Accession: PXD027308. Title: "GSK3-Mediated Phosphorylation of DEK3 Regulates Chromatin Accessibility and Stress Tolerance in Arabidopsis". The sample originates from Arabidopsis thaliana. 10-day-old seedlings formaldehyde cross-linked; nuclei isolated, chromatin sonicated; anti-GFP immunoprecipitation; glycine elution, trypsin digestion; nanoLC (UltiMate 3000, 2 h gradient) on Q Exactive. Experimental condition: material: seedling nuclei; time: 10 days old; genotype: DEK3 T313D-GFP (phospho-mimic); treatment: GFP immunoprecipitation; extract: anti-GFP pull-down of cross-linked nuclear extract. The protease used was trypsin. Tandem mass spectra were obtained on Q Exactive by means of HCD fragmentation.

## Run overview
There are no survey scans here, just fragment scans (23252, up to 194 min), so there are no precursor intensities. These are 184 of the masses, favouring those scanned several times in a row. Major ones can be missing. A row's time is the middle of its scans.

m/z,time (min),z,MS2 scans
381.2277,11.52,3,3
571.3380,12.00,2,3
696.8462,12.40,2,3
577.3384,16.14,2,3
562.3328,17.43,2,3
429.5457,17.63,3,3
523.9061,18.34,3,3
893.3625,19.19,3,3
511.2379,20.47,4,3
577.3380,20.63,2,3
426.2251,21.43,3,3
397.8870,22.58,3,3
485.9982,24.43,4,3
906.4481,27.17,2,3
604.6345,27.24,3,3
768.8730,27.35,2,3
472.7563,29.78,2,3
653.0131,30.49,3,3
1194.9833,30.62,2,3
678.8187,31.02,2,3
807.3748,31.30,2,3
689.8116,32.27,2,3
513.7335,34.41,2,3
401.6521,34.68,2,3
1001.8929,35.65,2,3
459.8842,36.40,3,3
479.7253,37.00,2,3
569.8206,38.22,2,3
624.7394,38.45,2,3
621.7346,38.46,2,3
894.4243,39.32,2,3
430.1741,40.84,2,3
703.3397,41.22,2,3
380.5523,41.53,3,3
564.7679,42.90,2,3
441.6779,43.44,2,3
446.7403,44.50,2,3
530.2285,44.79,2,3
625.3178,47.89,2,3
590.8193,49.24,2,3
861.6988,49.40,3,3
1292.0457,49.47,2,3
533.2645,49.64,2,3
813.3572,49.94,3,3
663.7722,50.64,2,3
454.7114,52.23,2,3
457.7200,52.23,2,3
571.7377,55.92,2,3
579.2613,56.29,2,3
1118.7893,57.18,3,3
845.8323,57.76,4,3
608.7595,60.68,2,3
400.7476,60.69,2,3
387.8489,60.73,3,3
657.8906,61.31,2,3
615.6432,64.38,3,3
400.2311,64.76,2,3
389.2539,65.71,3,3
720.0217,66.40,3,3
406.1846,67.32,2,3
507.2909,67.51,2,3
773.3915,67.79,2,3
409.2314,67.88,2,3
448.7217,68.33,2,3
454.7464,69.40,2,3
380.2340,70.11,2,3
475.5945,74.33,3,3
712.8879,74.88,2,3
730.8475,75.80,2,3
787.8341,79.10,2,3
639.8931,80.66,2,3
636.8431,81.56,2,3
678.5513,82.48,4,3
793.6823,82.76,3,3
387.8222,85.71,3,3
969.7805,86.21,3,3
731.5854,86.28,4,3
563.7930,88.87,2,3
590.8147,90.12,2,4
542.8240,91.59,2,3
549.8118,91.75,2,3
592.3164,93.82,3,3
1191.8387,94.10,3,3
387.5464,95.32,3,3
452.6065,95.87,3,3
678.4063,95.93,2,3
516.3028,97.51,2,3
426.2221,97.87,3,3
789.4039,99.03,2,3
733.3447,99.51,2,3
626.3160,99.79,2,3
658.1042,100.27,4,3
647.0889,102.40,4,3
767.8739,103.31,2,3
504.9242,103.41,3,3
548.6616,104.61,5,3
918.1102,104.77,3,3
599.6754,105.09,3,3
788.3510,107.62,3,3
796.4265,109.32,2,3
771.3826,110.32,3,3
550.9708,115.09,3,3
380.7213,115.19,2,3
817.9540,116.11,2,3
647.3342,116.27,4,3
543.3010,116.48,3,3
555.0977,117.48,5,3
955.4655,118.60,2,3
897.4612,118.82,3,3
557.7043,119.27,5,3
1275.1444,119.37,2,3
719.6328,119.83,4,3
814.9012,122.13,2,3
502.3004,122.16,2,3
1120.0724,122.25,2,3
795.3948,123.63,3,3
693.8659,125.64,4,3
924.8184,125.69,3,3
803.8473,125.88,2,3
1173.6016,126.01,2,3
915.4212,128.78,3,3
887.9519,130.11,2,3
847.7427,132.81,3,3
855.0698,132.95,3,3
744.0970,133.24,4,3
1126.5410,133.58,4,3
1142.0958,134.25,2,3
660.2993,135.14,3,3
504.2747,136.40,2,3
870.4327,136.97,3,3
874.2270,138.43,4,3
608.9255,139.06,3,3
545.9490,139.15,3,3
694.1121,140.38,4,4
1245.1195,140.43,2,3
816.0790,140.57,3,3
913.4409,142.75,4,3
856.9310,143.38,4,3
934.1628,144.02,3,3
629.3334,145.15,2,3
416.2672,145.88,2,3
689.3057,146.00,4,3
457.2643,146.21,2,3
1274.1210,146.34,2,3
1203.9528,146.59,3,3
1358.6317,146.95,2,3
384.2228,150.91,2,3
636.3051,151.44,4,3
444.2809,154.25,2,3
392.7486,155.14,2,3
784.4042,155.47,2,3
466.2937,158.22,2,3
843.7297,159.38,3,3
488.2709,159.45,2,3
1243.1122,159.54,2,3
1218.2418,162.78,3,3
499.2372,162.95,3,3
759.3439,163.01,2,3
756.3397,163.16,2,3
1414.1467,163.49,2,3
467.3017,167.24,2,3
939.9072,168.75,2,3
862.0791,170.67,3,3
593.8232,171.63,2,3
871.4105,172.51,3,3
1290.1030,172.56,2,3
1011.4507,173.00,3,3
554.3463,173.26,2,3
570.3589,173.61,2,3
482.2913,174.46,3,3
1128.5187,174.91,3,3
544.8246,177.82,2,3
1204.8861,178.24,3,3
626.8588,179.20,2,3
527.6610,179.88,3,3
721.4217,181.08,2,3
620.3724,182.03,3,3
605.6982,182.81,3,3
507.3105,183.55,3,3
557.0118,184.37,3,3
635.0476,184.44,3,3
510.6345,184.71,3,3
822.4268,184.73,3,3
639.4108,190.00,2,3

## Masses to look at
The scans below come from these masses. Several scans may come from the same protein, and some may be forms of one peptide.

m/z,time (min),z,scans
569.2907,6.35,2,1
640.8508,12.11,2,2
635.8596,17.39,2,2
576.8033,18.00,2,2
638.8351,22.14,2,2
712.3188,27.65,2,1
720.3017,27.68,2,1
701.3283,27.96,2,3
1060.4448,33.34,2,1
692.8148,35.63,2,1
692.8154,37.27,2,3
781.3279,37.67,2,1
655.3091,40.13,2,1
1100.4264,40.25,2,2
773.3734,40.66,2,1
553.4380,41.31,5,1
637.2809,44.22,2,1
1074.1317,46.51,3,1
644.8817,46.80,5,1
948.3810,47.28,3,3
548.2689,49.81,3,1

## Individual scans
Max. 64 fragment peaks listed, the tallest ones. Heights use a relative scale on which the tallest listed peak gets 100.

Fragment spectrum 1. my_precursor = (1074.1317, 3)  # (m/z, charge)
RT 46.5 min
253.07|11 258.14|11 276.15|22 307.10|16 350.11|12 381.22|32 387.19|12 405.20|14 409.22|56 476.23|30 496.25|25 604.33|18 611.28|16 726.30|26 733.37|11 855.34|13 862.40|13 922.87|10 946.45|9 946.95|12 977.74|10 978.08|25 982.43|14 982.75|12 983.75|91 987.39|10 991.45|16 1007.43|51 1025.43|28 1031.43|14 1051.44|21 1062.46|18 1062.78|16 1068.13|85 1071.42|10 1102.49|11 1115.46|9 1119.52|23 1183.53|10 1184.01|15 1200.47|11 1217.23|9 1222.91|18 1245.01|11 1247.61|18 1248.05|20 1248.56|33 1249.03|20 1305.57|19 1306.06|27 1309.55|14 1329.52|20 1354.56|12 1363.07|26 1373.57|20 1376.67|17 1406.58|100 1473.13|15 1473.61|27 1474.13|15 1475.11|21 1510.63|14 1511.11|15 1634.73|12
Interpretation: SLAHSDDESEEEKEEEEKQEEEKAEEK
Reliability: 99%
Source protein: DEK domain-containing chromatin-associated protein 3 (DEK3, Q9SUA1)
What each peak is:
y2: 276.15
y3: 405.20
y4: 476.23
y5: 604.33
y6: 733.37
y7: 862.40
y8: 991.45
y9: 1119.52
y10: 1247.61
y11: 1376.67
y13: 1634.73
y15(2+): 946.45
y19(2+): 1183.53
y20(2+): 1248.05
y21(2+): 1305.57
y22(2+): 1363.07
y23(2+): 1406.58
y24(2+): 1475.11
y24(3+): 983.75
y25(2+): 1510.63
y25(3+): 1007.43
b4: 409.22
b5: 496.25
b6: 611.28
b7: 726.30
b8: 855.34
b10: 1071.42
b11: 1200.47
b12: 1329.52
b16(2+): 922.87
b17(2+): 987.39
b18(2+): 1051.44
b19(2+): 1115.46
b25(2+): 1473.13
y2-H2O: 258.14
y3-H2O: 387.19
y9-NH3: 1102.49
y22-NH3(2+): 1354.56
a4: 381.22
prec-H2O(3+): 1068.13
y15(2+) isotope: 946.95
y20(2+) isotope: 1248.56

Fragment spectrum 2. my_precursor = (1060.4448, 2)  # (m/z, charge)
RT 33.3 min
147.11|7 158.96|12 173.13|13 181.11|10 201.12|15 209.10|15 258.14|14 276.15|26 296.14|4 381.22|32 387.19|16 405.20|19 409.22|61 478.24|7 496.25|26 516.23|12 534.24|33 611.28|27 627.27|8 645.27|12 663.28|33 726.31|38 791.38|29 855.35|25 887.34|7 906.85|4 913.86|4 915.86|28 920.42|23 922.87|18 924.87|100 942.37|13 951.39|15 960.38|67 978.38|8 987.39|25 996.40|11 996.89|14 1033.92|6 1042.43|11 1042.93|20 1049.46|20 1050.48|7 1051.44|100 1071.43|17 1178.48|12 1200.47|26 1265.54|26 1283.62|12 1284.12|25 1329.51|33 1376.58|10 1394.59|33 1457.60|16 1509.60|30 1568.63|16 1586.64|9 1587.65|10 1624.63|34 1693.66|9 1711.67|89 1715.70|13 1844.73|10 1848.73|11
Relative to scan 1, the neutral mass is about 1100.50 Da lighter. The peaks in common include scan 1's b8, b10, b11, b12, b16(2+), b17(2+), y2 and y3. Shifted by that mass, divided by the ion's charge: scan 1's y10 to 147.11 (y1 here), y13 to 534.24 (y4 here), y24(2+) to 924.87 (y15(2+) here), y25(2+) to 960.38 (y16(2+) here).
Interpretation: SLAHSDDESEEEKEEEEK
Reliability: 99%
Source protein: DEK domain-containing chromatin-associated protein 3 (DEK3, Q9SUA1)
What each peak is:
y1: 147.11
y2: 276.15
y3: 405.20
y4: 534.24
y5: 663.28
y6: 791.38
y7: 920.42
y8: 1049.46
y10: 1265.54
y11: 1394.59
y12: 1509.60
y13: 1624.63
y14: 1711.67
y15: 1848.73
y15(2+): 924.87
y16(2+): 960.38
b2: 201.12
b4: 409.22
b5: 496.25
b6: 611.28
b7: 726.31
b8: 855.35
b9: 942.37
b10: 1071.43
b11: 1200.47
b12: 1329.51
b13: 1457.60
b14: 1586.64
b15: 1715.70
b16: 1844.73
b16(2+): 922.87
b17(2+): 987.39
y2-H2O: 258.14
y3-H2O: 387.19
y4-H2O: 516.23
y5-H2O: 645.27
y11-H2O: 1376.58
y14-H2O: 1693.66
y15-H2O(2+): 915.86
b5-H2O: 478.24
b14-H2O: 1568.63
b16-H2O(2+): 913.86
b17-H2O(2+): 978.38
a2: 173.13
a4: 381.22
prec-H2O(2+): 1051.44
int AH-CO: 181.11
int AH: 209.10
int AHS: 296.14
b14 isotope: 1587.65

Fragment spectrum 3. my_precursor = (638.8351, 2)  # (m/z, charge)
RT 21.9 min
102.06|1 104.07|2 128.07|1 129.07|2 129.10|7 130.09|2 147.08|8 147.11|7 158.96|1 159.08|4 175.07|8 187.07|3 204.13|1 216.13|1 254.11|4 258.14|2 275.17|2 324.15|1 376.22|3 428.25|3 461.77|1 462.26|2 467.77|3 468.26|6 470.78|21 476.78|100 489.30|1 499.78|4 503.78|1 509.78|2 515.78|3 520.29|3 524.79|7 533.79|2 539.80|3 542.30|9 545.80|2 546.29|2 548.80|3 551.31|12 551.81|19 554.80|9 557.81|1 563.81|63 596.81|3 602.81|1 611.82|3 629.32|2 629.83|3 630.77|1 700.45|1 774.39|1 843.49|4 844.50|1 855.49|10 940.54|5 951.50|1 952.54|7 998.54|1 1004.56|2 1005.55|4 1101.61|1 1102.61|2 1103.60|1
Interpretation: SSPPEK(+162.05)ITQK
Reliability: 90%
Source protein: DEK domain-containing chromatin-associated protein 3 (DEK3, Q9SUA1)
What each peak is:
y1: 147.11
y2: 275.17
y3: 376.22
y4: 489.30
y7: 1005.55
y8: 1102.61
y8(2+): 551.81
b2: 175.07
y1-H2O: 129.10
y1-NH3: 130.09
y2-NH3: 258.14
b3-H2O: 254.11
a2: 147.08
prec-H2O(2+): 629.83
Imm-E: 102.06

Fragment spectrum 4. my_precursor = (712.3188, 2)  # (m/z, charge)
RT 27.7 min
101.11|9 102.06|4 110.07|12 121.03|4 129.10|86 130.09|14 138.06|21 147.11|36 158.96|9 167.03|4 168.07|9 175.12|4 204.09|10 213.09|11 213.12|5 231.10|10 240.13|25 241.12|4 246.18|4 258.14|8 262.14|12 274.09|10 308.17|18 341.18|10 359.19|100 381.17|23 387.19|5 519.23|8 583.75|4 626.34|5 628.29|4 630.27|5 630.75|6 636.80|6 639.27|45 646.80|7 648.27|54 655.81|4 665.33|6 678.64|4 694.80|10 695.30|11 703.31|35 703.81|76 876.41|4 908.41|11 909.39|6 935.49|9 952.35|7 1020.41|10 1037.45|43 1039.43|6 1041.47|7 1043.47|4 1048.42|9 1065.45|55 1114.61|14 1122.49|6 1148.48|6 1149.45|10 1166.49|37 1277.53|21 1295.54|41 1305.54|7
Interpretation: no confident match

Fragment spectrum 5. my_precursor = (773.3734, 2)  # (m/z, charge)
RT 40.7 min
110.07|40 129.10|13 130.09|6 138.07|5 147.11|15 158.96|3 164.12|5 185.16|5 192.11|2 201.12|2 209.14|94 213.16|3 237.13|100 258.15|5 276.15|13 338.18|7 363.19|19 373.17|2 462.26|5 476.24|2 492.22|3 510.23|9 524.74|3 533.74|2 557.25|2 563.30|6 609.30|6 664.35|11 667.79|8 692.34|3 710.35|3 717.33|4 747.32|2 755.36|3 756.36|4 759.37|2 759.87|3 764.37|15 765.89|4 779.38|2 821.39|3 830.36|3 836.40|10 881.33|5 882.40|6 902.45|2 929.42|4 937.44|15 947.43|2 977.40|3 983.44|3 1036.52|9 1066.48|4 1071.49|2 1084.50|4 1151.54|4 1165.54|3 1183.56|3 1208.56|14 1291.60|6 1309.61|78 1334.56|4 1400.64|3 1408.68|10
Interpretation: HVTGDVTGDTTVSEK
Reliability: 99%
Source protein: DEK domain-containing chromatin-associated protein 3 (DEK3, Q9SUA1)
What each peak is:
y1: 147.11
y3: 363.19
y4: 462.26
y5: 563.30
y6: 664.35
y7: 779.38
y8: 836.40
y9: 937.44
y10: 1036.52
y11: 1151.54
y12: 1208.56
y13: 1309.61
y14: 1408.68
b2: 237.13
b3: 338.18
b5: 510.23
b6: 609.30
b7: 710.35
b9: 882.40
b10: 983.44
b10(2+): 492.22
b11: 1084.50
b12: 1183.56
y1-H2O: 129.10
y1-NH3: 130.09
y2-H2O: 258.15
y13-H2O: 1291.60
b7-H2O: 692.34
b11-H2O: 1066.48
b11-H2O(2+): 533.74
b12-H2O: 1165.54
a2: 209.14
prec-H2O(2+): 764.37
int VT: 201.12
int VTGD: 373.17
Imm-H: 110.07

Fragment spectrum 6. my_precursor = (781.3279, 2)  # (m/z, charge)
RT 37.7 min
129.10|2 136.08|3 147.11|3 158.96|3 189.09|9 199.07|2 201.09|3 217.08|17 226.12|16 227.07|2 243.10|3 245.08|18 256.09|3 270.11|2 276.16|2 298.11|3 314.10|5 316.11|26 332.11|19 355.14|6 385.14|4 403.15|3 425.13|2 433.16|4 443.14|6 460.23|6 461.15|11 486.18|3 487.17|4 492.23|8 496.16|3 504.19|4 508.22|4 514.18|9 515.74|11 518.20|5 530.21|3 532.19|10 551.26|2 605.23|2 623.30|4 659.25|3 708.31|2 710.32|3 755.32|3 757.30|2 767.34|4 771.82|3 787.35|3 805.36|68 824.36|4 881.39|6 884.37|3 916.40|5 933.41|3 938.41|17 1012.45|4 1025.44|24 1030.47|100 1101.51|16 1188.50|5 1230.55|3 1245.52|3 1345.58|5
Interpretation: SEDEAPQPSESEEK
Reliability: 99%
Source protein: DEK domain-containing chromatin-associated protein 3 (DEK3, Q9SUA1)
What each peak is:
y1: 147.11
y2: 276.16
y4: 492.23
y6: 708.31
y7: 805.36
y8: 933.41
y9: 1030.47
y9(2+): 515.74
y10: 1101.51
y10(2+): 551.26
y11: 1230.55
y12: 1345.58
b2: 217.08
b3: 332.11
b4: 461.15
b5: 532.19
b7: 757.30
y1-H2O: 129.10
y7-H2O: 787.35
y8-NH3: 916.40
y9-H2O: 1012.45
b2-H2O: 199.07
b3-H2O: 314.10
b4-H2O: 443.14
b5-H2O: 514.18
a2: 189.09
a4: 433.16
a5: 504.19
int EA: 201.09
int PQ: 226.12
int ED-H2O: 227.07
int ED: 245.08
int DEA: 316.11
int PSESE: 530.21
int PSESEE: 659.25

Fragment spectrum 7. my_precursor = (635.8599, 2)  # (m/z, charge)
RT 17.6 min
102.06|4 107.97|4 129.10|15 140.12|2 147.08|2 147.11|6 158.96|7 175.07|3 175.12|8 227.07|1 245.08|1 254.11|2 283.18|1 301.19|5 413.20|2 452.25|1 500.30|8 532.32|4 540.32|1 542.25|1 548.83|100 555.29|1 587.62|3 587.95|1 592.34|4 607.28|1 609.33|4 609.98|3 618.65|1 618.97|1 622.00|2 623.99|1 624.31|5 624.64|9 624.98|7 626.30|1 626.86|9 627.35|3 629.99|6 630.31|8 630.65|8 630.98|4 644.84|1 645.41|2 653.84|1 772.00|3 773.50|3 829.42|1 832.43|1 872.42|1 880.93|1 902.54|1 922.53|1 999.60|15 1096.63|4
Relative to scan 3, the neutral mass is about 5.95 Da lighter. Shared peaks include that scan's b2. Moved by the same mass, divided by the ion's charge: that scan's y7 to 999.60 (y8 here), y8(2+) to 548.83 (y9(2+) here).
Interpretation: SSPPEKITQKR
Reliability: 99%
Source protein: DEK domain-containing chromatin-associated protein 3 (DEK3, Q9SUA1)
What each peak is:
y1: 175.12
y4: 532.32
y5: 645.41
y6: 773.50
y7: 902.54
y8: 999.60
y8(2+): 500.30
y9(2+): 548.83
y10(2+): 592.34
b2: 175.07
y9-NH3(2+): 540.32
b3-H2O: 254.11
a2: 147.08
prec-NH3(2+): 627.35
int PPEK: 452.25
Imm-E: 102.06

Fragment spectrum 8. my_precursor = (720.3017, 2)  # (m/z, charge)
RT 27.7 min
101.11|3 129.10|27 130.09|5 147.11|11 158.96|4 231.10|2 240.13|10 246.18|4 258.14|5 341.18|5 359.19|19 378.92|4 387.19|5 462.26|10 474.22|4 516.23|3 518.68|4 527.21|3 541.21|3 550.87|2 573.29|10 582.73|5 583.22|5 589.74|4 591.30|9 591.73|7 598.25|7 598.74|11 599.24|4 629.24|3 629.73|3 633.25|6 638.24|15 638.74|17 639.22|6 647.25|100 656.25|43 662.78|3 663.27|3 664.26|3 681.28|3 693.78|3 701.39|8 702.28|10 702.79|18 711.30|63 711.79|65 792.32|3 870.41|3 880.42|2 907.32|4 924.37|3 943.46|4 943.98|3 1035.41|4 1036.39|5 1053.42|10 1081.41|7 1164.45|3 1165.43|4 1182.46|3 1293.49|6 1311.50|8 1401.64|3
Interpretation: KEEENENGIPDK with a calcium ion in place of two protons (+37.947 Da); the site is not settled
Reliability: 90%
Source protein: DEK domain-containing chromatin-associated protein 3 (DEK3, Q9SUA1)
What each peak is:
y1: 147.11
y3: 359.19
y8: 924.37
y9: 1053.42
y9(2+): 527.21
y10: 1182.46
y10(2+): 591.73
y11: 1311.50
y11(2+): 656.25
b2: 258.14
b3: 387.19
b4: 516.23
b9: 1081.41
b9(2+): 541.21
b10(2+): 589.74
b11: 1293.49
b11(2+): 647.25
y1-H2O: 129.10
y1-NH3: 130.09
y3-H2O: 341.18
y7-H2O: 792.32
y9-H2O: 1035.41
y9-NH3: 1036.39
y10-H2O: 1164.45
y10-NH3: 1165.43
y10-H2O(2+): 582.73
y10-NH3(2+): 583.22
b2-H2O: 240.13
b11-H2O(2+): 638.24
b11-NH3(2+): 638.74
a1: 101.11
prec-H2O(2+): 711.30
prec-NH3(2+): 711.79

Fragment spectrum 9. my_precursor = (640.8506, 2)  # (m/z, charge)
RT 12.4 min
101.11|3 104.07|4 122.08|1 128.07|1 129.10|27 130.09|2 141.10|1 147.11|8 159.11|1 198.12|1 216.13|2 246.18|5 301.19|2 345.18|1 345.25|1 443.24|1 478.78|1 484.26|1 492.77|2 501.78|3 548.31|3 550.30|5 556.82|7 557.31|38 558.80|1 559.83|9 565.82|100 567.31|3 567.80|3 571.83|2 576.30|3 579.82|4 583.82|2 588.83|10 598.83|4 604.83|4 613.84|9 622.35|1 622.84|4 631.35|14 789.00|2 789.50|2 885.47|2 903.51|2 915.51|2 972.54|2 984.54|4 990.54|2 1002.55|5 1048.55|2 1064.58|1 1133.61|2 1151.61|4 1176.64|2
Interpretation: K(+162.05)SEEATKVVK
Reliability: 25%
Alternative assignments: KSEEATK(+162.05)VVK, probability 10%; another sequence or form, probability 65%
Too few site-determining ions to place the modification firmly.
Source protein: DEK domain-containing chromatin-associated protein 3 (DEK3, Q9SUA1), if the peptide is right
What each peak is under the best match:
y1: 147.11
y2: 246.18
y3: 345.25
y8: 903.51
y9: 990.54
b9(2+): 567.80
y1-H2O: 129.10
y1-NH3: 130.09
y9-H2O: 972.54
Imm-K: 101.11

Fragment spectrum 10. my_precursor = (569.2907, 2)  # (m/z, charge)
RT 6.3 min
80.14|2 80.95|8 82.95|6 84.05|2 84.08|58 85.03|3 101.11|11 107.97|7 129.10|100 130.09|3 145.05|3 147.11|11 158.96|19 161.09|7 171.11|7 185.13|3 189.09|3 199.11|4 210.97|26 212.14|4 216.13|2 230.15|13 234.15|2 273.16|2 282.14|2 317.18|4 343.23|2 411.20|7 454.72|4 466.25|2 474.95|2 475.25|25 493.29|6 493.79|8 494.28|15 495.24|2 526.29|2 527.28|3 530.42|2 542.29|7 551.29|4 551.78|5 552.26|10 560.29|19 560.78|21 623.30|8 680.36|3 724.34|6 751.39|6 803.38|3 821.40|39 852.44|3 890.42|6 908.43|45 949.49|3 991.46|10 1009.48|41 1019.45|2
Interpretation: KTSPTAGSSSSK
Reliability: 99%
Source protein: DEK domain-containing chromatin-associated protein 3 (DEK3, Q9SUA1)
What each peak is:
y1: 147.11
y2: 234.15
y5: 495.24
y6: 552.26
y7: 623.30
y8: 724.34
y9: 821.40
y9(2+): 411.20
y10: 908.43
y10(2+): 454.72
y11: 1009.48
b2: 230.15
b3: 317.18
b11: 991.46
y1-H2O: 129.10
y1-NH3: 130.09
y2-H2O: 216.13
y9-H2O: 803.38
y10-H2O: 890.42
b2-H2O: 212.14
a1: 101.11
prec-H2O(2+): 560.29
prec-NH3(2+): 560.78
int TS-CO: 161.09
int PT-CO: 171.11
int TS: 189.09
int PT: 199.11
Imm-K-NH3: 84.08

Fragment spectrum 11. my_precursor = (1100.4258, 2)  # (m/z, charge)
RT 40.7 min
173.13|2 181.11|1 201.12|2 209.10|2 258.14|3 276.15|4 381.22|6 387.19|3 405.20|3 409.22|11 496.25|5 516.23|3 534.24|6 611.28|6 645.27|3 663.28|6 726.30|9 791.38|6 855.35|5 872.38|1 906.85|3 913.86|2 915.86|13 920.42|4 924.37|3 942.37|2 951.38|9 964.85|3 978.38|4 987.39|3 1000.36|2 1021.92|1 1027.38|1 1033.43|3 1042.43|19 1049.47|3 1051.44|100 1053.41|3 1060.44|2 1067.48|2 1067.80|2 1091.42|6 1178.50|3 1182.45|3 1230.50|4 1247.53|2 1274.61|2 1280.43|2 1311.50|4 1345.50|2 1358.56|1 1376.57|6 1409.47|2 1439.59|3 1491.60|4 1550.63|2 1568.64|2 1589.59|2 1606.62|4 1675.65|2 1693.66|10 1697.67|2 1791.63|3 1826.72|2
Against scan 2, this peptide measures about 79.96 Da heavier. Recurring here: that scan's b8, y2, y3, y4, y5, y6, y7 and y8. Moved by the same mass, divided by the ion's charge: that scan's b11 to 1280.43, b12 to 1409.47, b17(2+) to 1027.38, y10 to 1345.50, y14 to 1791.63.
Interpretation: SLAHSDDES(+79.97)EEEKEEEEK
Reliability: 99%
Source protein: DEK domain-containing chromatin-associated protein 3 (DEK3, Q9SUA1)
What each peak is:
y2: 276.15
y3: 405.20
y4: 534.24
y5: 663.28
y6: 791.38
y7: 920.42
y8: 1049.47
y9: 1178.50
y10: 1345.50
y14: 1791.63
y15(2+): 964.85
y16(2+): 1000.36
b2: 201.12
b4: 409.22
b5: 496.25
b6: 611.28
b7: 726.30
b8: 855.35
b11: 1280.43
b12: 1409.47
b17(2+): 1027.38
y2-H2O: 258.14
y3-H2O: 387.19
y4-H2O: 516.23
y5-H2O: 645.27
y10-H3PO4: 1247.53
y11-H3PO4: 1376.57
y12-H3PO4: 1491.60
y13-H3PO4: 1606.62
y14-H3PO4: 1693.66
y15-H3PO4(2+): 915.86
y16-H3PO4(2+): 951.38
b9-H3PO4: 924.37
b10-H3PO4: 1053.41
b11-H3PO4: 1182.45
b12-H3PO4: 1311.50
b13-H3PO4: 1439.59
b14-H3PO4: 1568.64
b15-H3PO4: 1697.67
b16-H3PO4: 1826.72
b16-H3PO4(2+): 913.86
b17-H3PO4(2+): 978.38
a2: 173.13
a4: 381.22
prec-H3PO4(2+): 1051.44
prec-H2O(2+): 1091.42
int AH-CO: 181.11
int AH: 209.10

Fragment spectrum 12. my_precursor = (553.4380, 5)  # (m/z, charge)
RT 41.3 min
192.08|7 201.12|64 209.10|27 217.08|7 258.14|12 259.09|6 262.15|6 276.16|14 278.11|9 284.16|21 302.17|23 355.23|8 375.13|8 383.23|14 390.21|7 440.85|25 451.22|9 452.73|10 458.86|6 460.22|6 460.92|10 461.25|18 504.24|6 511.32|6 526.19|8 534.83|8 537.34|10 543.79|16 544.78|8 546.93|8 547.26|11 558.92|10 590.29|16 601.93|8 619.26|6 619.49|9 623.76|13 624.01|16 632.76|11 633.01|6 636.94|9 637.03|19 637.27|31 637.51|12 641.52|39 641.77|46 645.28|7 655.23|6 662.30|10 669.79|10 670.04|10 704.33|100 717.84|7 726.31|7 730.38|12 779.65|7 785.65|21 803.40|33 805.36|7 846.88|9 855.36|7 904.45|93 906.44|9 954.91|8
Against scan 1, the neutral mass is about 457.22 Da lighter. The peaks in common include that scan's b7, b8 and y2. Moved by the same mass, divided by the ion's charge: that scan's y9 to 662.30 (y5 here), y15(2+) to 717.84 (y11(2+) here), y19(2+) to 954.91 (y15(2+) here).
Interpretation: SLAHSDDESEEEKEEEEKQEEEK
Reliability: 90%
Source protein: DEK domain-containing chromatin-associated protein 3 (DEK3, Q9SUA1)
What each peak is:
y2: 276.16
y5: 662.30
y7(2+): 460.22
y11(2+): 717.84
y13(2+): 846.88
y15(2+): 954.91
y15(3+): 636.94
y19(3+): 785.65
b2: 201.12
b7: 726.31
b8: 855.36
y2-H2O: 258.14
y5-NH3: 645.28
y7-H2O(2+): 451.22

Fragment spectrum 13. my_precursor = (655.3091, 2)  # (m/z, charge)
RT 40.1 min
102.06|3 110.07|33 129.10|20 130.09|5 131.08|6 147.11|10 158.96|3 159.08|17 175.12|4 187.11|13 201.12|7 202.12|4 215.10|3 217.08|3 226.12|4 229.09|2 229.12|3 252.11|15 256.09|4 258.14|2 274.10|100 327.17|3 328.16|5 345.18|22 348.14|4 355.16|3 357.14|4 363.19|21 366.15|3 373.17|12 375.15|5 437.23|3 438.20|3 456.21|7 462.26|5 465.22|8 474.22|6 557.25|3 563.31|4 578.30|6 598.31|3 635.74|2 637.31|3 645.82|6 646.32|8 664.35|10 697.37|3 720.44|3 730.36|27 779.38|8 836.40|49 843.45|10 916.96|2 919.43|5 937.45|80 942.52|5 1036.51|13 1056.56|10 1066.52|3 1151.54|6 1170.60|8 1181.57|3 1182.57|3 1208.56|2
Relative to scan 5, the neutral mass is about 236.13 Da lighter. Shared peaks include that scan's y5, y6, y7, y8, y9, y10, y11 and y12. Shifted by that mass: that scan's b5 to 274.10 (b3 here), b6 to 373.17 (b4 here), b7 to 474.22 (b5 here).
Interpretation: TGDVTGDTTVSEK
Reliability: 99%
Source protein: DEK domain-containing chromatin-associated protein 3 (DEK3, Q9SUA1)
What each peak is:
y1: 147.11
y3: 363.19
y4: 462.26
y5: 563.31
y6: 664.35
y7: 779.38
y8: 836.40
y9: 937.45
y10: 1036.51
y11: 1151.54
y12: 1208.56
b2: 159.08
b3: 274.10
b4: 373.17
b5: 474.22
y1-H2O: 129.10
y1-NH3: 130.09
y2-H2O: 258.14
y3-H2O: 345.18
y9-H2O: 919.43
b3-H2O: 256.09
b4-H2O: 355.16
b5-H2O: 456.21
a2: 131.08
int VS: 187.11
int VT: 201.12
int DV: 215.10
int DT: 217.08
int TGDT: 375.15
Imm-E: 102.06

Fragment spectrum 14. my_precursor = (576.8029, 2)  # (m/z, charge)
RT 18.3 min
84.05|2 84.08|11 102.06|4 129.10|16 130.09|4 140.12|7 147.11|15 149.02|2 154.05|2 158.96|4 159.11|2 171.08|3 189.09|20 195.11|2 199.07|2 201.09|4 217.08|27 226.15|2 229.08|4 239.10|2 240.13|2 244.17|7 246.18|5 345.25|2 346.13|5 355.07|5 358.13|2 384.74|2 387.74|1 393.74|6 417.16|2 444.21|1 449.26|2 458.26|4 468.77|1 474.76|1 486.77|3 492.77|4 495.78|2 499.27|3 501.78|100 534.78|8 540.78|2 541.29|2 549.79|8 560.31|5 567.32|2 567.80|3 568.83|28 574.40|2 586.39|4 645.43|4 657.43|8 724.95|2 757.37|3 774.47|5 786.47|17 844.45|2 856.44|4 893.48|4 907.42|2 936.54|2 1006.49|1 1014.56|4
Interpretation: SEEATK(+162.05)VVK
Reliability: 50%
Alternative assignments: another sequence or form, probability 50%
Source protein: DEK domain-containing chromatin-associated protein 3 (DEK3, Q9SUA1), if the peptide is right
What each peak is:
y1: 147.11
y2: 246.18
y3: 345.25
y7(2+): 468.77
b2: 217.08
b3: 346.13
b4: 417.16
b7: 907.42
b8: 1006.49
y1-H2O: 129.10
y1-NH3: 130.09
b2-H2O: 199.07
a2: 189.09
prec-H2O(2+): 567.80
Imm-E-H2O: 84.05
Imm-K-NH3: 84.08
Imm-E: 102.06

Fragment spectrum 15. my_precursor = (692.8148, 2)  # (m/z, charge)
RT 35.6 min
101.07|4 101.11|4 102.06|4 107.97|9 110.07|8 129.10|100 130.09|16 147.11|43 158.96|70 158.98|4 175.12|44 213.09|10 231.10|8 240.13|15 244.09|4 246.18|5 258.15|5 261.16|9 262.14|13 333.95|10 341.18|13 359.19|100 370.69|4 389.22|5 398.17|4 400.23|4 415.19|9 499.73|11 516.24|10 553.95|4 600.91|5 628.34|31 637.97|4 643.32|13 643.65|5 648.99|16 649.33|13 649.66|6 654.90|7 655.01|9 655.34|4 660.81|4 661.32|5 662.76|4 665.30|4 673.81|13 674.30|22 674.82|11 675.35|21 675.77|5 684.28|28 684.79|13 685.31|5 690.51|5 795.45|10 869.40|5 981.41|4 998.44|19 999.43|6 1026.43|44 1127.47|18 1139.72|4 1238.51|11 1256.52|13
Interpretation: KEEEN(-17.03)ENGIPDK
Reliability: 35%
Alternative assignments: KEEENEN(-17.03)GIPDK, probability 35%; another sequence or form, probability 30%
Too few site-determining ions to place the modification firmly.
Source protein: DEK domain-containing chromatin-associated protein 3 (DEK3, Q9SUA1), if the peptide is right
What each peak is under the best match:
y1: 147.11
y2: 262.14
y3: 359.19
y8: 869.40
y9: 998.44
y9(2+): 499.73
y10: 1127.47
y11: 1256.52
b2: 258.15
b9: 1026.43
b11: 1238.51
y1-H2O: 129.10
y1-NH3: 130.09
y3-H2O: 341.18
y9-NH3: 981.41
b2-H2O: 240.13
a1: 101.11
Imm-E: 102.06

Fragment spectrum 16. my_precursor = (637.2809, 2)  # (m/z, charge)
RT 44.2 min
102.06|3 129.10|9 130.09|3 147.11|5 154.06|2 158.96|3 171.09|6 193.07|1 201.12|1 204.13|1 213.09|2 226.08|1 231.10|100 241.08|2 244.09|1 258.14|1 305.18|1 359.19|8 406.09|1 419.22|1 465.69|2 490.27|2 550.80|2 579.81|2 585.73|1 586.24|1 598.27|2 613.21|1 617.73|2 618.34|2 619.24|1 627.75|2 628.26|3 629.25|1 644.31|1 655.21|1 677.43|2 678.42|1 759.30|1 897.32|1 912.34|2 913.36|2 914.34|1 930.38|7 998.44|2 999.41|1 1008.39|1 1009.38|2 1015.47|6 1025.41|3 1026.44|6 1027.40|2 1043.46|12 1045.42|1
Interpretation: KEEENENGIPD
Reliability: 40%
Alternative assignments: another sequence or form, probability 60%
Source protein: DEK domain-containing chromatin-associated protein 3 (DEK3, Q9SUA1), if the peptide is right
What each peak is:
y2: 231.10
b2: 258.14
b8: 930.38
b8(2+): 465.69
b9: 1043.46
y2-H2O: 213.09
b8-NH3: 913.36
b9-NH3: 1026.44
a3: 359.19
a9: 1015.47
int EN-H2O: 226.08
int EN: 244.09
Imm-E: 102.06

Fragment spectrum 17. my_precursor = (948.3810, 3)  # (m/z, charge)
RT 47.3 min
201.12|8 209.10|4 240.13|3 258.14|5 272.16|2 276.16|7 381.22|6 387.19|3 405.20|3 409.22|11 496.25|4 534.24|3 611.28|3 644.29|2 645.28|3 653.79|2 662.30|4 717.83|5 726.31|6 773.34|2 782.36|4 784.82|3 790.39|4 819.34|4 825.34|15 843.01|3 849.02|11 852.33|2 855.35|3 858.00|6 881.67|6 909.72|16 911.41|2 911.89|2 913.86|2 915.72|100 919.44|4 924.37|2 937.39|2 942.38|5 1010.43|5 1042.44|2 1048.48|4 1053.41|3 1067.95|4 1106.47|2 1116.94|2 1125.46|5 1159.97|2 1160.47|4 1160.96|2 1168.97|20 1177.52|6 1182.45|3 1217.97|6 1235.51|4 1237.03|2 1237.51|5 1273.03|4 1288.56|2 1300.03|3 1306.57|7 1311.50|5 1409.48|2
Compared with scan 12, the neutral mass is about 79.97 Da heavier. Recurring here: that scan's b2, b7, b8, y2, y5 and y11(2+).
Interpretation: SLAHSDDES(+79.97)EEEKEEEEKQEEEK
Reliability: 95%
Source protein: DEK domain-containing chromatin-associated protein 3 (DEK3, Q9SUA1)
What each peak is:
y2: 276.16
y3: 405.20
y4: 534.24
y5: 662.30
y6: 790.39
y7: 919.44
y8: 1048.48
y9: 1177.52
y10: 1306.57
y10(2+): 653.79
y11(2+): 717.83
y12(2+): 782.36
y14(2+): 911.41
y19(2+): 1217.97
y20(3+): 858.00
y21(3+): 881.67
b2: 201.12
b3: 272.16
b4: 409.22
b5: 496.25
b6: 611.28
b7: 726.31
b8: 855.35
b12: 1409.48
y2-H2O: 258.14
y3-H2O: 387.19
y5-H2O: 644.29
y5-NH3: 645.28
y10-H2O: 1288.56
y12-H2O(2+): 773.34
y16-H3PO4(2+): 1010.43
y17-H3PO4(2+): 1067.95
y18-H3PO4(2+): 1125.46
y19-H3PO4(2+): 1168.97
y20-H3PO4(2+): 1237.51
y21-H3PO4(2+): 1273.03
b9-H3PO4: 924.37
b10-H3PO4: 1053.41
b11-H3PO4: 1182.45
b12-H3PO4: 1311.50
b14-H3PO4(2+): 784.82
b16-H3PO4(2+): 913.86
b18-H3PO4(2+): 1042.44
b19-H3PO4(2+): 1106.47
b21-H3PO4(2+): 1235.51
b22-H3PO4(2+): 1300.03
a4: 381.22
prec-H3PO4(3+): 915.72
prec-H2O(3+): 942.38
int AH: 209.10

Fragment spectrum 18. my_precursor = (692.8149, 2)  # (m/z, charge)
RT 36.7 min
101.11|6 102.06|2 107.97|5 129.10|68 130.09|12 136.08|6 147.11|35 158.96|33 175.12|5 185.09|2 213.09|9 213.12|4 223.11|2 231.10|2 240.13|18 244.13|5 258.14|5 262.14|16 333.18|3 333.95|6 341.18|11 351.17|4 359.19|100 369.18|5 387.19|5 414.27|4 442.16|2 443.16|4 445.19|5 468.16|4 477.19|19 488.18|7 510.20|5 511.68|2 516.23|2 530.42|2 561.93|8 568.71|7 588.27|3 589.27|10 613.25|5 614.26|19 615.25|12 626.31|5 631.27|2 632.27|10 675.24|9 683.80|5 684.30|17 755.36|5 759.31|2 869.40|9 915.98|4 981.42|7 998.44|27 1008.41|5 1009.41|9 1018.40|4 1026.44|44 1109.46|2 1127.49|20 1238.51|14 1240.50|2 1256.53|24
Against scan 8, this peptide measures about 54.97 Da lighter. The peaks in common include that scan's b2, b3, b4, y1 and y3. Moved by the same mass: scan 8's b9 to 1026.44, b11 to 1238.51, y8 to 869.40, y9 to 998.44, y10 to 1127.49.
Interpretation: KEEENEN(-17.03)GIPDK
Reliability: 70%
Alternative assignments: another sequence or form, probability 30%
Source protein: DEK domain-containing chromatin-associated protein 3 (DEK3, Q9SUA1), if the peptide is right
What each peak is:
y1: 147.11
y2: 262.14
y3: 359.19
y6: 626.31
y7: 755.36
y8: 869.40
y9: 998.44
y10: 1127.49
y11: 1256.53
b2: 258.14
b3: 387.19
b4: 516.23
b6: 759.31
b9: 1026.44
b11: 1238.51
y1-H2O: 129.10
y1-NH3: 130.09
y2-H2O: 244.13
y3-H2O: 341.18
y9-NH3: 981.42
b2-H2O: 240.13
b3-H2O: 369.18
b5-NH3: 613.25
b9-NH3: 1009.41
a1: 101.11
prec-NH3(2+): 684.30
int PD-CO: 185.09
int PD: 213.09
Imm-E: 102.06

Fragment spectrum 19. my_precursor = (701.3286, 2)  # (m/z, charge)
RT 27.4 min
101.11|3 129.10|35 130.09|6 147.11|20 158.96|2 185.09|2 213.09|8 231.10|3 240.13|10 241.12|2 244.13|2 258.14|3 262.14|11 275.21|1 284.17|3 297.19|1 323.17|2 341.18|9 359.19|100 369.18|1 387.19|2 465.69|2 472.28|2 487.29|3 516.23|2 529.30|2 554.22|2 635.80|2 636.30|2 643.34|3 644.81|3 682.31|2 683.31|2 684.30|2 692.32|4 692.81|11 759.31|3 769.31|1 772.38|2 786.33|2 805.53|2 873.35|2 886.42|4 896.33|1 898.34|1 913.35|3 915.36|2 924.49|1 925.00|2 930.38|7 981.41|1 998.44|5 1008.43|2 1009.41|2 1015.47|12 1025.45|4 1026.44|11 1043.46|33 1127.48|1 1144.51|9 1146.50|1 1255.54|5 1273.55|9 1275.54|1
Relative to scan 8, the neutral mass is about 37.95 Da lighter. Recurring here: that scan's b2, b3, b4, y1 and y3. Shifted by that mass: that scan's b9 to 1043.46, b11 to 1255.54, y8 to 886.42, y9 to 1015.47, y10 to 1144.51.
Interpretation: KEEENENGIPDK
Reliability: 99%
Source protein: DEK domain-containing chromatin-associated protein 3 (DEK3, Q9SUA1)
What each peak is:
y1: 147.11
y2: 262.14
y3: 359.19
y4: 472.28
y5: 529.30
y6: 643.34
y7: 772.38
y8: 886.42
y9: 1015.47
y10: 1144.51
y11: 1273.55
b2: 258.14
b3: 387.19
b4: 516.23
b6: 759.31
b7: 873.35
b8: 930.38
b8(2+): 465.69
b9: 1043.46
b11: 1255.54
y1-H2O: 129.10
y1-NH3: 130.09
y2-H2O: 244.13
y3-H2O: 341.18
y9-NH3: 998.44
y10-NH3: 1127.48
b2-H2O: 240.13
b2-NH3: 241.12
b3-H2O: 369.18
b8-NH3: 913.35
b9-H2O: 1025.45
b9-NH3: 1026.44
a1: 101.11
prec-H2O(2+): 692.32
prec-NH3(2+): 692.81
int PD-CO: 185.09
int PD: 213.09

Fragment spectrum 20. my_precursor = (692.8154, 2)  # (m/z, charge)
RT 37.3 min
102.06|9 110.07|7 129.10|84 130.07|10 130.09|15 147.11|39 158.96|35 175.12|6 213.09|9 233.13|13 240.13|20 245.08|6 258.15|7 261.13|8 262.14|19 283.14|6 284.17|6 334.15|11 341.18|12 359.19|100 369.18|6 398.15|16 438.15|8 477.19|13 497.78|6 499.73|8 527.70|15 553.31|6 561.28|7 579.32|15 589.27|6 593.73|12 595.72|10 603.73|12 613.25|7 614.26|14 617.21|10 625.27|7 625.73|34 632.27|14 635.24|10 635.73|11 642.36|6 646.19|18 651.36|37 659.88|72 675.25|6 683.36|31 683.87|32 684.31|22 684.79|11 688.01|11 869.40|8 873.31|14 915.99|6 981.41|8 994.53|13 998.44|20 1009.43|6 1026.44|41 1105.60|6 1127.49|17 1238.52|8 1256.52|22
Interpretation: KEEEN(-17.03)ENGIPDK
Reliability: 45%
Alternative assignments: KEEENEN(-17.03)GIPDK, probability 25%; another sequence or form, probability 30%
Too few site-determining ions to place the modification firmly.
Source protein: DEK domain-containing chromatin-associated protein 3 (DEK3, Q9SUA1), if the peptide is right
What each peak is under the best match:
y1: 147.11
y2: 262.14
y3: 359.19
y8: 869.40
y9: 998.44
y9(2+): 499.73
y10: 1127.49
y11: 1256.52
b2: 258.15
b5: 613.25
b9: 1026.44
b11: 1238.52
y1-H2O: 129.10
y1-NH3: 130.09
y3-H2O: 341.18
y9-NH3: 981.41
b2-H2O: 240.13
b3-H2O: 369.18
Imm-E: 102.06

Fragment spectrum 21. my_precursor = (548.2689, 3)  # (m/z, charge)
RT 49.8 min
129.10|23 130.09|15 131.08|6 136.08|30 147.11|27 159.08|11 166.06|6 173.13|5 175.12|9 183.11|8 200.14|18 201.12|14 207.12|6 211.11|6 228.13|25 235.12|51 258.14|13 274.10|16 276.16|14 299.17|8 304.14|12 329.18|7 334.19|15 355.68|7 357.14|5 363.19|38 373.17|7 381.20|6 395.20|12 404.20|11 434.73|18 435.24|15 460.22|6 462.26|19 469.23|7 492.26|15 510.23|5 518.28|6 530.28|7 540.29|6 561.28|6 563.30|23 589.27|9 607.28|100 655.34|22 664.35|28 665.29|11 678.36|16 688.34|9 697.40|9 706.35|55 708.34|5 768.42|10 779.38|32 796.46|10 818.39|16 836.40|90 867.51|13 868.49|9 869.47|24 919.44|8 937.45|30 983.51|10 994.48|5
Compared with scan 5, this peptide measures about 97.05 Da heavier. Shared peaks include scan 5's y1, y3, y4, y5, y6, y7, y8 and y9. Moved by the same mass: that scan's b2 to 334.19 (b3 here), b3 to 435.24 (b4 here), b5 to 607.28 (b6 here), b6 to 706.35 (b7 here).
Interpretation: PHVTGDVTGDTTVSEK
Reliability: 99%
Source protein: DEK domain-containing chromatin-associated protein 3 (DEK3, Q9SUA1)
What each peak is:
y1: 147.11
y2: 276.16
y3: 363.19
y4: 462.26
y5: 563.30
y6: 664.35
y7: 779.38
y8: 836.40
y9: 937.45
y9(2+): 469.23
b2: 235.12
b3: 334.19
b4: 435.24
b6: 607.28
b6(2+): 304.14
b7: 706.35
b8(2+): 404.20
y1-H2O: 129.10
y1-NH3: 130.09
y2-H2O: 258.14
y8-H2O: 818.39
y9-H2O: 919.44
y9-H2O(2+): 460.22
b6-H2O: 589.27
b7-H2O: 688.34
b8-H2O(2+): 395.20
a2: 207.12
a7: 678.36
int TG-CO: 131.08
int TG: 159.08
int VT-CO: 173.13
int VT-H2O: 183.11
int VT: 201.12
int TGD: 274.10
int VTGD: 373.17

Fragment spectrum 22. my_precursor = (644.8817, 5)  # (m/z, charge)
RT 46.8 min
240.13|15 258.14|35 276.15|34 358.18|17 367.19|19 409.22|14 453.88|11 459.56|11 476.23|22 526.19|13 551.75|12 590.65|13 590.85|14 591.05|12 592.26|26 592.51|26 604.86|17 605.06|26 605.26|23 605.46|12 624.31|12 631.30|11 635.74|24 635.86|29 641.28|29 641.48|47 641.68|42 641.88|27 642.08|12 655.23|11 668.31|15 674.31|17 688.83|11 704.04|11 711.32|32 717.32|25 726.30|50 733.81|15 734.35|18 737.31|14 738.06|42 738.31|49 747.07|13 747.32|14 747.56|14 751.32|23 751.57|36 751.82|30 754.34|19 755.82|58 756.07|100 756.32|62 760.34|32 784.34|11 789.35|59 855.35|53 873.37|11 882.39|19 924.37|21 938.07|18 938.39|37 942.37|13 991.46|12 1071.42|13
The same neutral mass as scan 1, at another charge and at about the same time. Shared peaks include that scan's b4, b7, b8, b10, y2, y4 and y8.
Interpretation: SLAHSDDESEEEKEEEEKQEEEKAEEK
Reliability: 99%
Source protein: DEK domain-containing chromatin-associated protein 3 (DEK3, Q9SUA1)
What each peak is:
y2: 276.15
y4: 476.23
y6(2+): 367.19
y8: 991.46
y10(2+): 624.31
y11(2+): 688.83
y11(3+): 459.56
y14(2+): 882.39
y15(3+): 631.30
y16(3+): 674.31
y17(3+): 717.32
y18(3+): 760.34
y19(3+): 789.35
y24(5+): 590.65
y25(5+): 604.86
b4: 409.22
b7: 726.30
b8: 855.35
b9: 942.37
b10: 1071.42
y2-H2O: 258.14
y6-H2O(2+): 358.18
y9-NH3(2+): 551.75
b9-H2O: 924.37
prec-H2O(5+): 641.28
prec-NH3(5+): 641.48
y24(5+) isotope: 590.85
y24(5+) 2nd isotope: 591.05
y25(5+) isotope: 605.06
y25(5+) 2nd isotope: 605.26
y25(5+) 3rd isotope: 605.46
prec-NH3(5+) isotope: 641.68
prec-NH3(5+) 2nd isotope: 641.88
prec-NH3(5+) 3rd isotope: 642.08

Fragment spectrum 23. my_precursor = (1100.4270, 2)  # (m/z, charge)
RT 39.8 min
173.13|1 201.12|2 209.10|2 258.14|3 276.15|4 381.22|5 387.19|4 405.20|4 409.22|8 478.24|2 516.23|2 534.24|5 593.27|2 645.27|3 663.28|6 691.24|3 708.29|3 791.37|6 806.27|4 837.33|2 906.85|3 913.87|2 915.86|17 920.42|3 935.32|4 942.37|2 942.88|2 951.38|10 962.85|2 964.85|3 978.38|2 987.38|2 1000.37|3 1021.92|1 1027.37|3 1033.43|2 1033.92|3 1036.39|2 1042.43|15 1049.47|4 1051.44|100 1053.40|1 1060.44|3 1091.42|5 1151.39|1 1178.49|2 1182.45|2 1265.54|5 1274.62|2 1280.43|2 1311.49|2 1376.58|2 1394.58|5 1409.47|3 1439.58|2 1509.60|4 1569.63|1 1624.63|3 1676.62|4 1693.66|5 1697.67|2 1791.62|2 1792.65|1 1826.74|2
The same precursor as scan 11. A modification may sit on another residue here, which would move the fragments between the two sites. The peaks in common include that scan's y4, y5, y6, y7, y8, y14, y15(2+) and y16(2+).
Interpretation: SLAHS(+79.97)DDESEEEKEEEEK
Reliability: 99%
Source protein: DEK domain-containing chromatin-associated protein 3 (DEK3, Q9SUA1)
What each peak is:
y2: 276.15
y3: 405.20
y4: 534.24
y5: 663.28
y6: 791.37
y7: 920.42
y8: 1049.47
y10: 1265.54
y11: 1394.58
y12: 1509.60
y13: 1624.63
y14: 1791.62
y15(2+): 964.85
y16(2+): 1000.37
b2: 201.12
b4: 409.22
b6: 691.24
b7: 806.27
b8: 935.32
b10: 1151.39
b11: 1280.43
b12: 1409.47
b16(2+): 962.85
b17(2+): 1027.37
y2-H2O: 258.14
y3-H2O: 387.19
y4-H2O: 516.23
y5-H2O: 645.27
y11-H2O: 1376.58
y14-H3PO4: 1693.66
y15-H3PO4(2+): 915.86
y16-H3PO4(2+): 951.38
b5-H3PO4: 478.24
b6-H3PO4: 593.27
b7-H3PO4: 708.29
b8-H3PO4: 837.33
b10-H3PO4: 1053.40
b11-H3PO4: 1182.45
b12-H3PO4: 1311.49
b13-H3PO4: 1439.58
b15-H3PO4: 1697.67
b16-H3PO4(2+): 913.87
b17-H3PO4(2+): 978.38
a2: 173.13
a4: 381.22
prec-H3PO4(2+): 1051.44
prec-H2O(2+): 1091.42
int AH: 209.10

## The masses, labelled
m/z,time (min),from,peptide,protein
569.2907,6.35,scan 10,KTSPTAGSSSSK,DEK3
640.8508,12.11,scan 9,K(+162.05)SEEATKVVK (only a guess),"DEK3, if the peptide is right"
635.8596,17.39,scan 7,SSPPEKITQKR,DEK3
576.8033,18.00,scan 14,SEEATK(+162.05)VVK (uncertain),"DEK3, if the peptide is right"
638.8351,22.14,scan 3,SSPPEK(+162.05)ITQK,DEK3
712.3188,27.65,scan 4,unlabelled,-
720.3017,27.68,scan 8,KEEENENGIPDK with a calcium ion in place of two protons (+37.947 Da); the site is not settled,DEK3
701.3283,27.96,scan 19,KEEENENGIPDK,DEK3
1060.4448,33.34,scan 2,SLAHSDDESEEEKEEEEK,DEK3
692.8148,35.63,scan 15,KEEEN(-17.03)ENGIPDK (only a guess),"DEK3, if the peptide is right"
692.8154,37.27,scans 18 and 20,KEEENEN(-17.03)GIPDK (uncertain),"DEK3, if the peptide is right"
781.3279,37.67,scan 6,SEDEAPQPSESEEK,DEK3
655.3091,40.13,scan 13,TGDVTGDTTVSEK,DEK3
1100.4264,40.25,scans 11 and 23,SLAHS(+79.97)DDESEEEKEEEEK,DEK3
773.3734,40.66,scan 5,HVTGDVTGDTTVSEK,DEK3
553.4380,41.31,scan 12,SLAHSDDESEEEKEEEEKQEEEK,DEK3
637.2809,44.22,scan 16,KEEENENGIPD (only a guess),"DEK3, if the peptide is right"
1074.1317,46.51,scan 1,SLAHSDDESEEEKEEEEKQEEEKAEEK,DEK3
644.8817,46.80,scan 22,SLAHSDDESEEEKEEEEKQEEEKAEEK,DEK3
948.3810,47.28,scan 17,SLAHSDDES(+79.97)EEEKEEEEKQEEEK,DEK3
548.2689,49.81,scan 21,PHVTGDVTGDTTVSEK,DEK3

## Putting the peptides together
- Scans 1, 2, 3, 5, 6, 7, 8, 10, 11, 12, 13, 17, 19, 21, 22 and 23: 11 peptides of DEK domain-containing chromatin-associated protein 3 (DEK3, Q9SUA1). These scans cover residues 455-470, 485-496, 515-541, 545-570 and 612-622 of its 763 residues. Scans 9, 14, 15, 16, 18 and 20 may belong here too.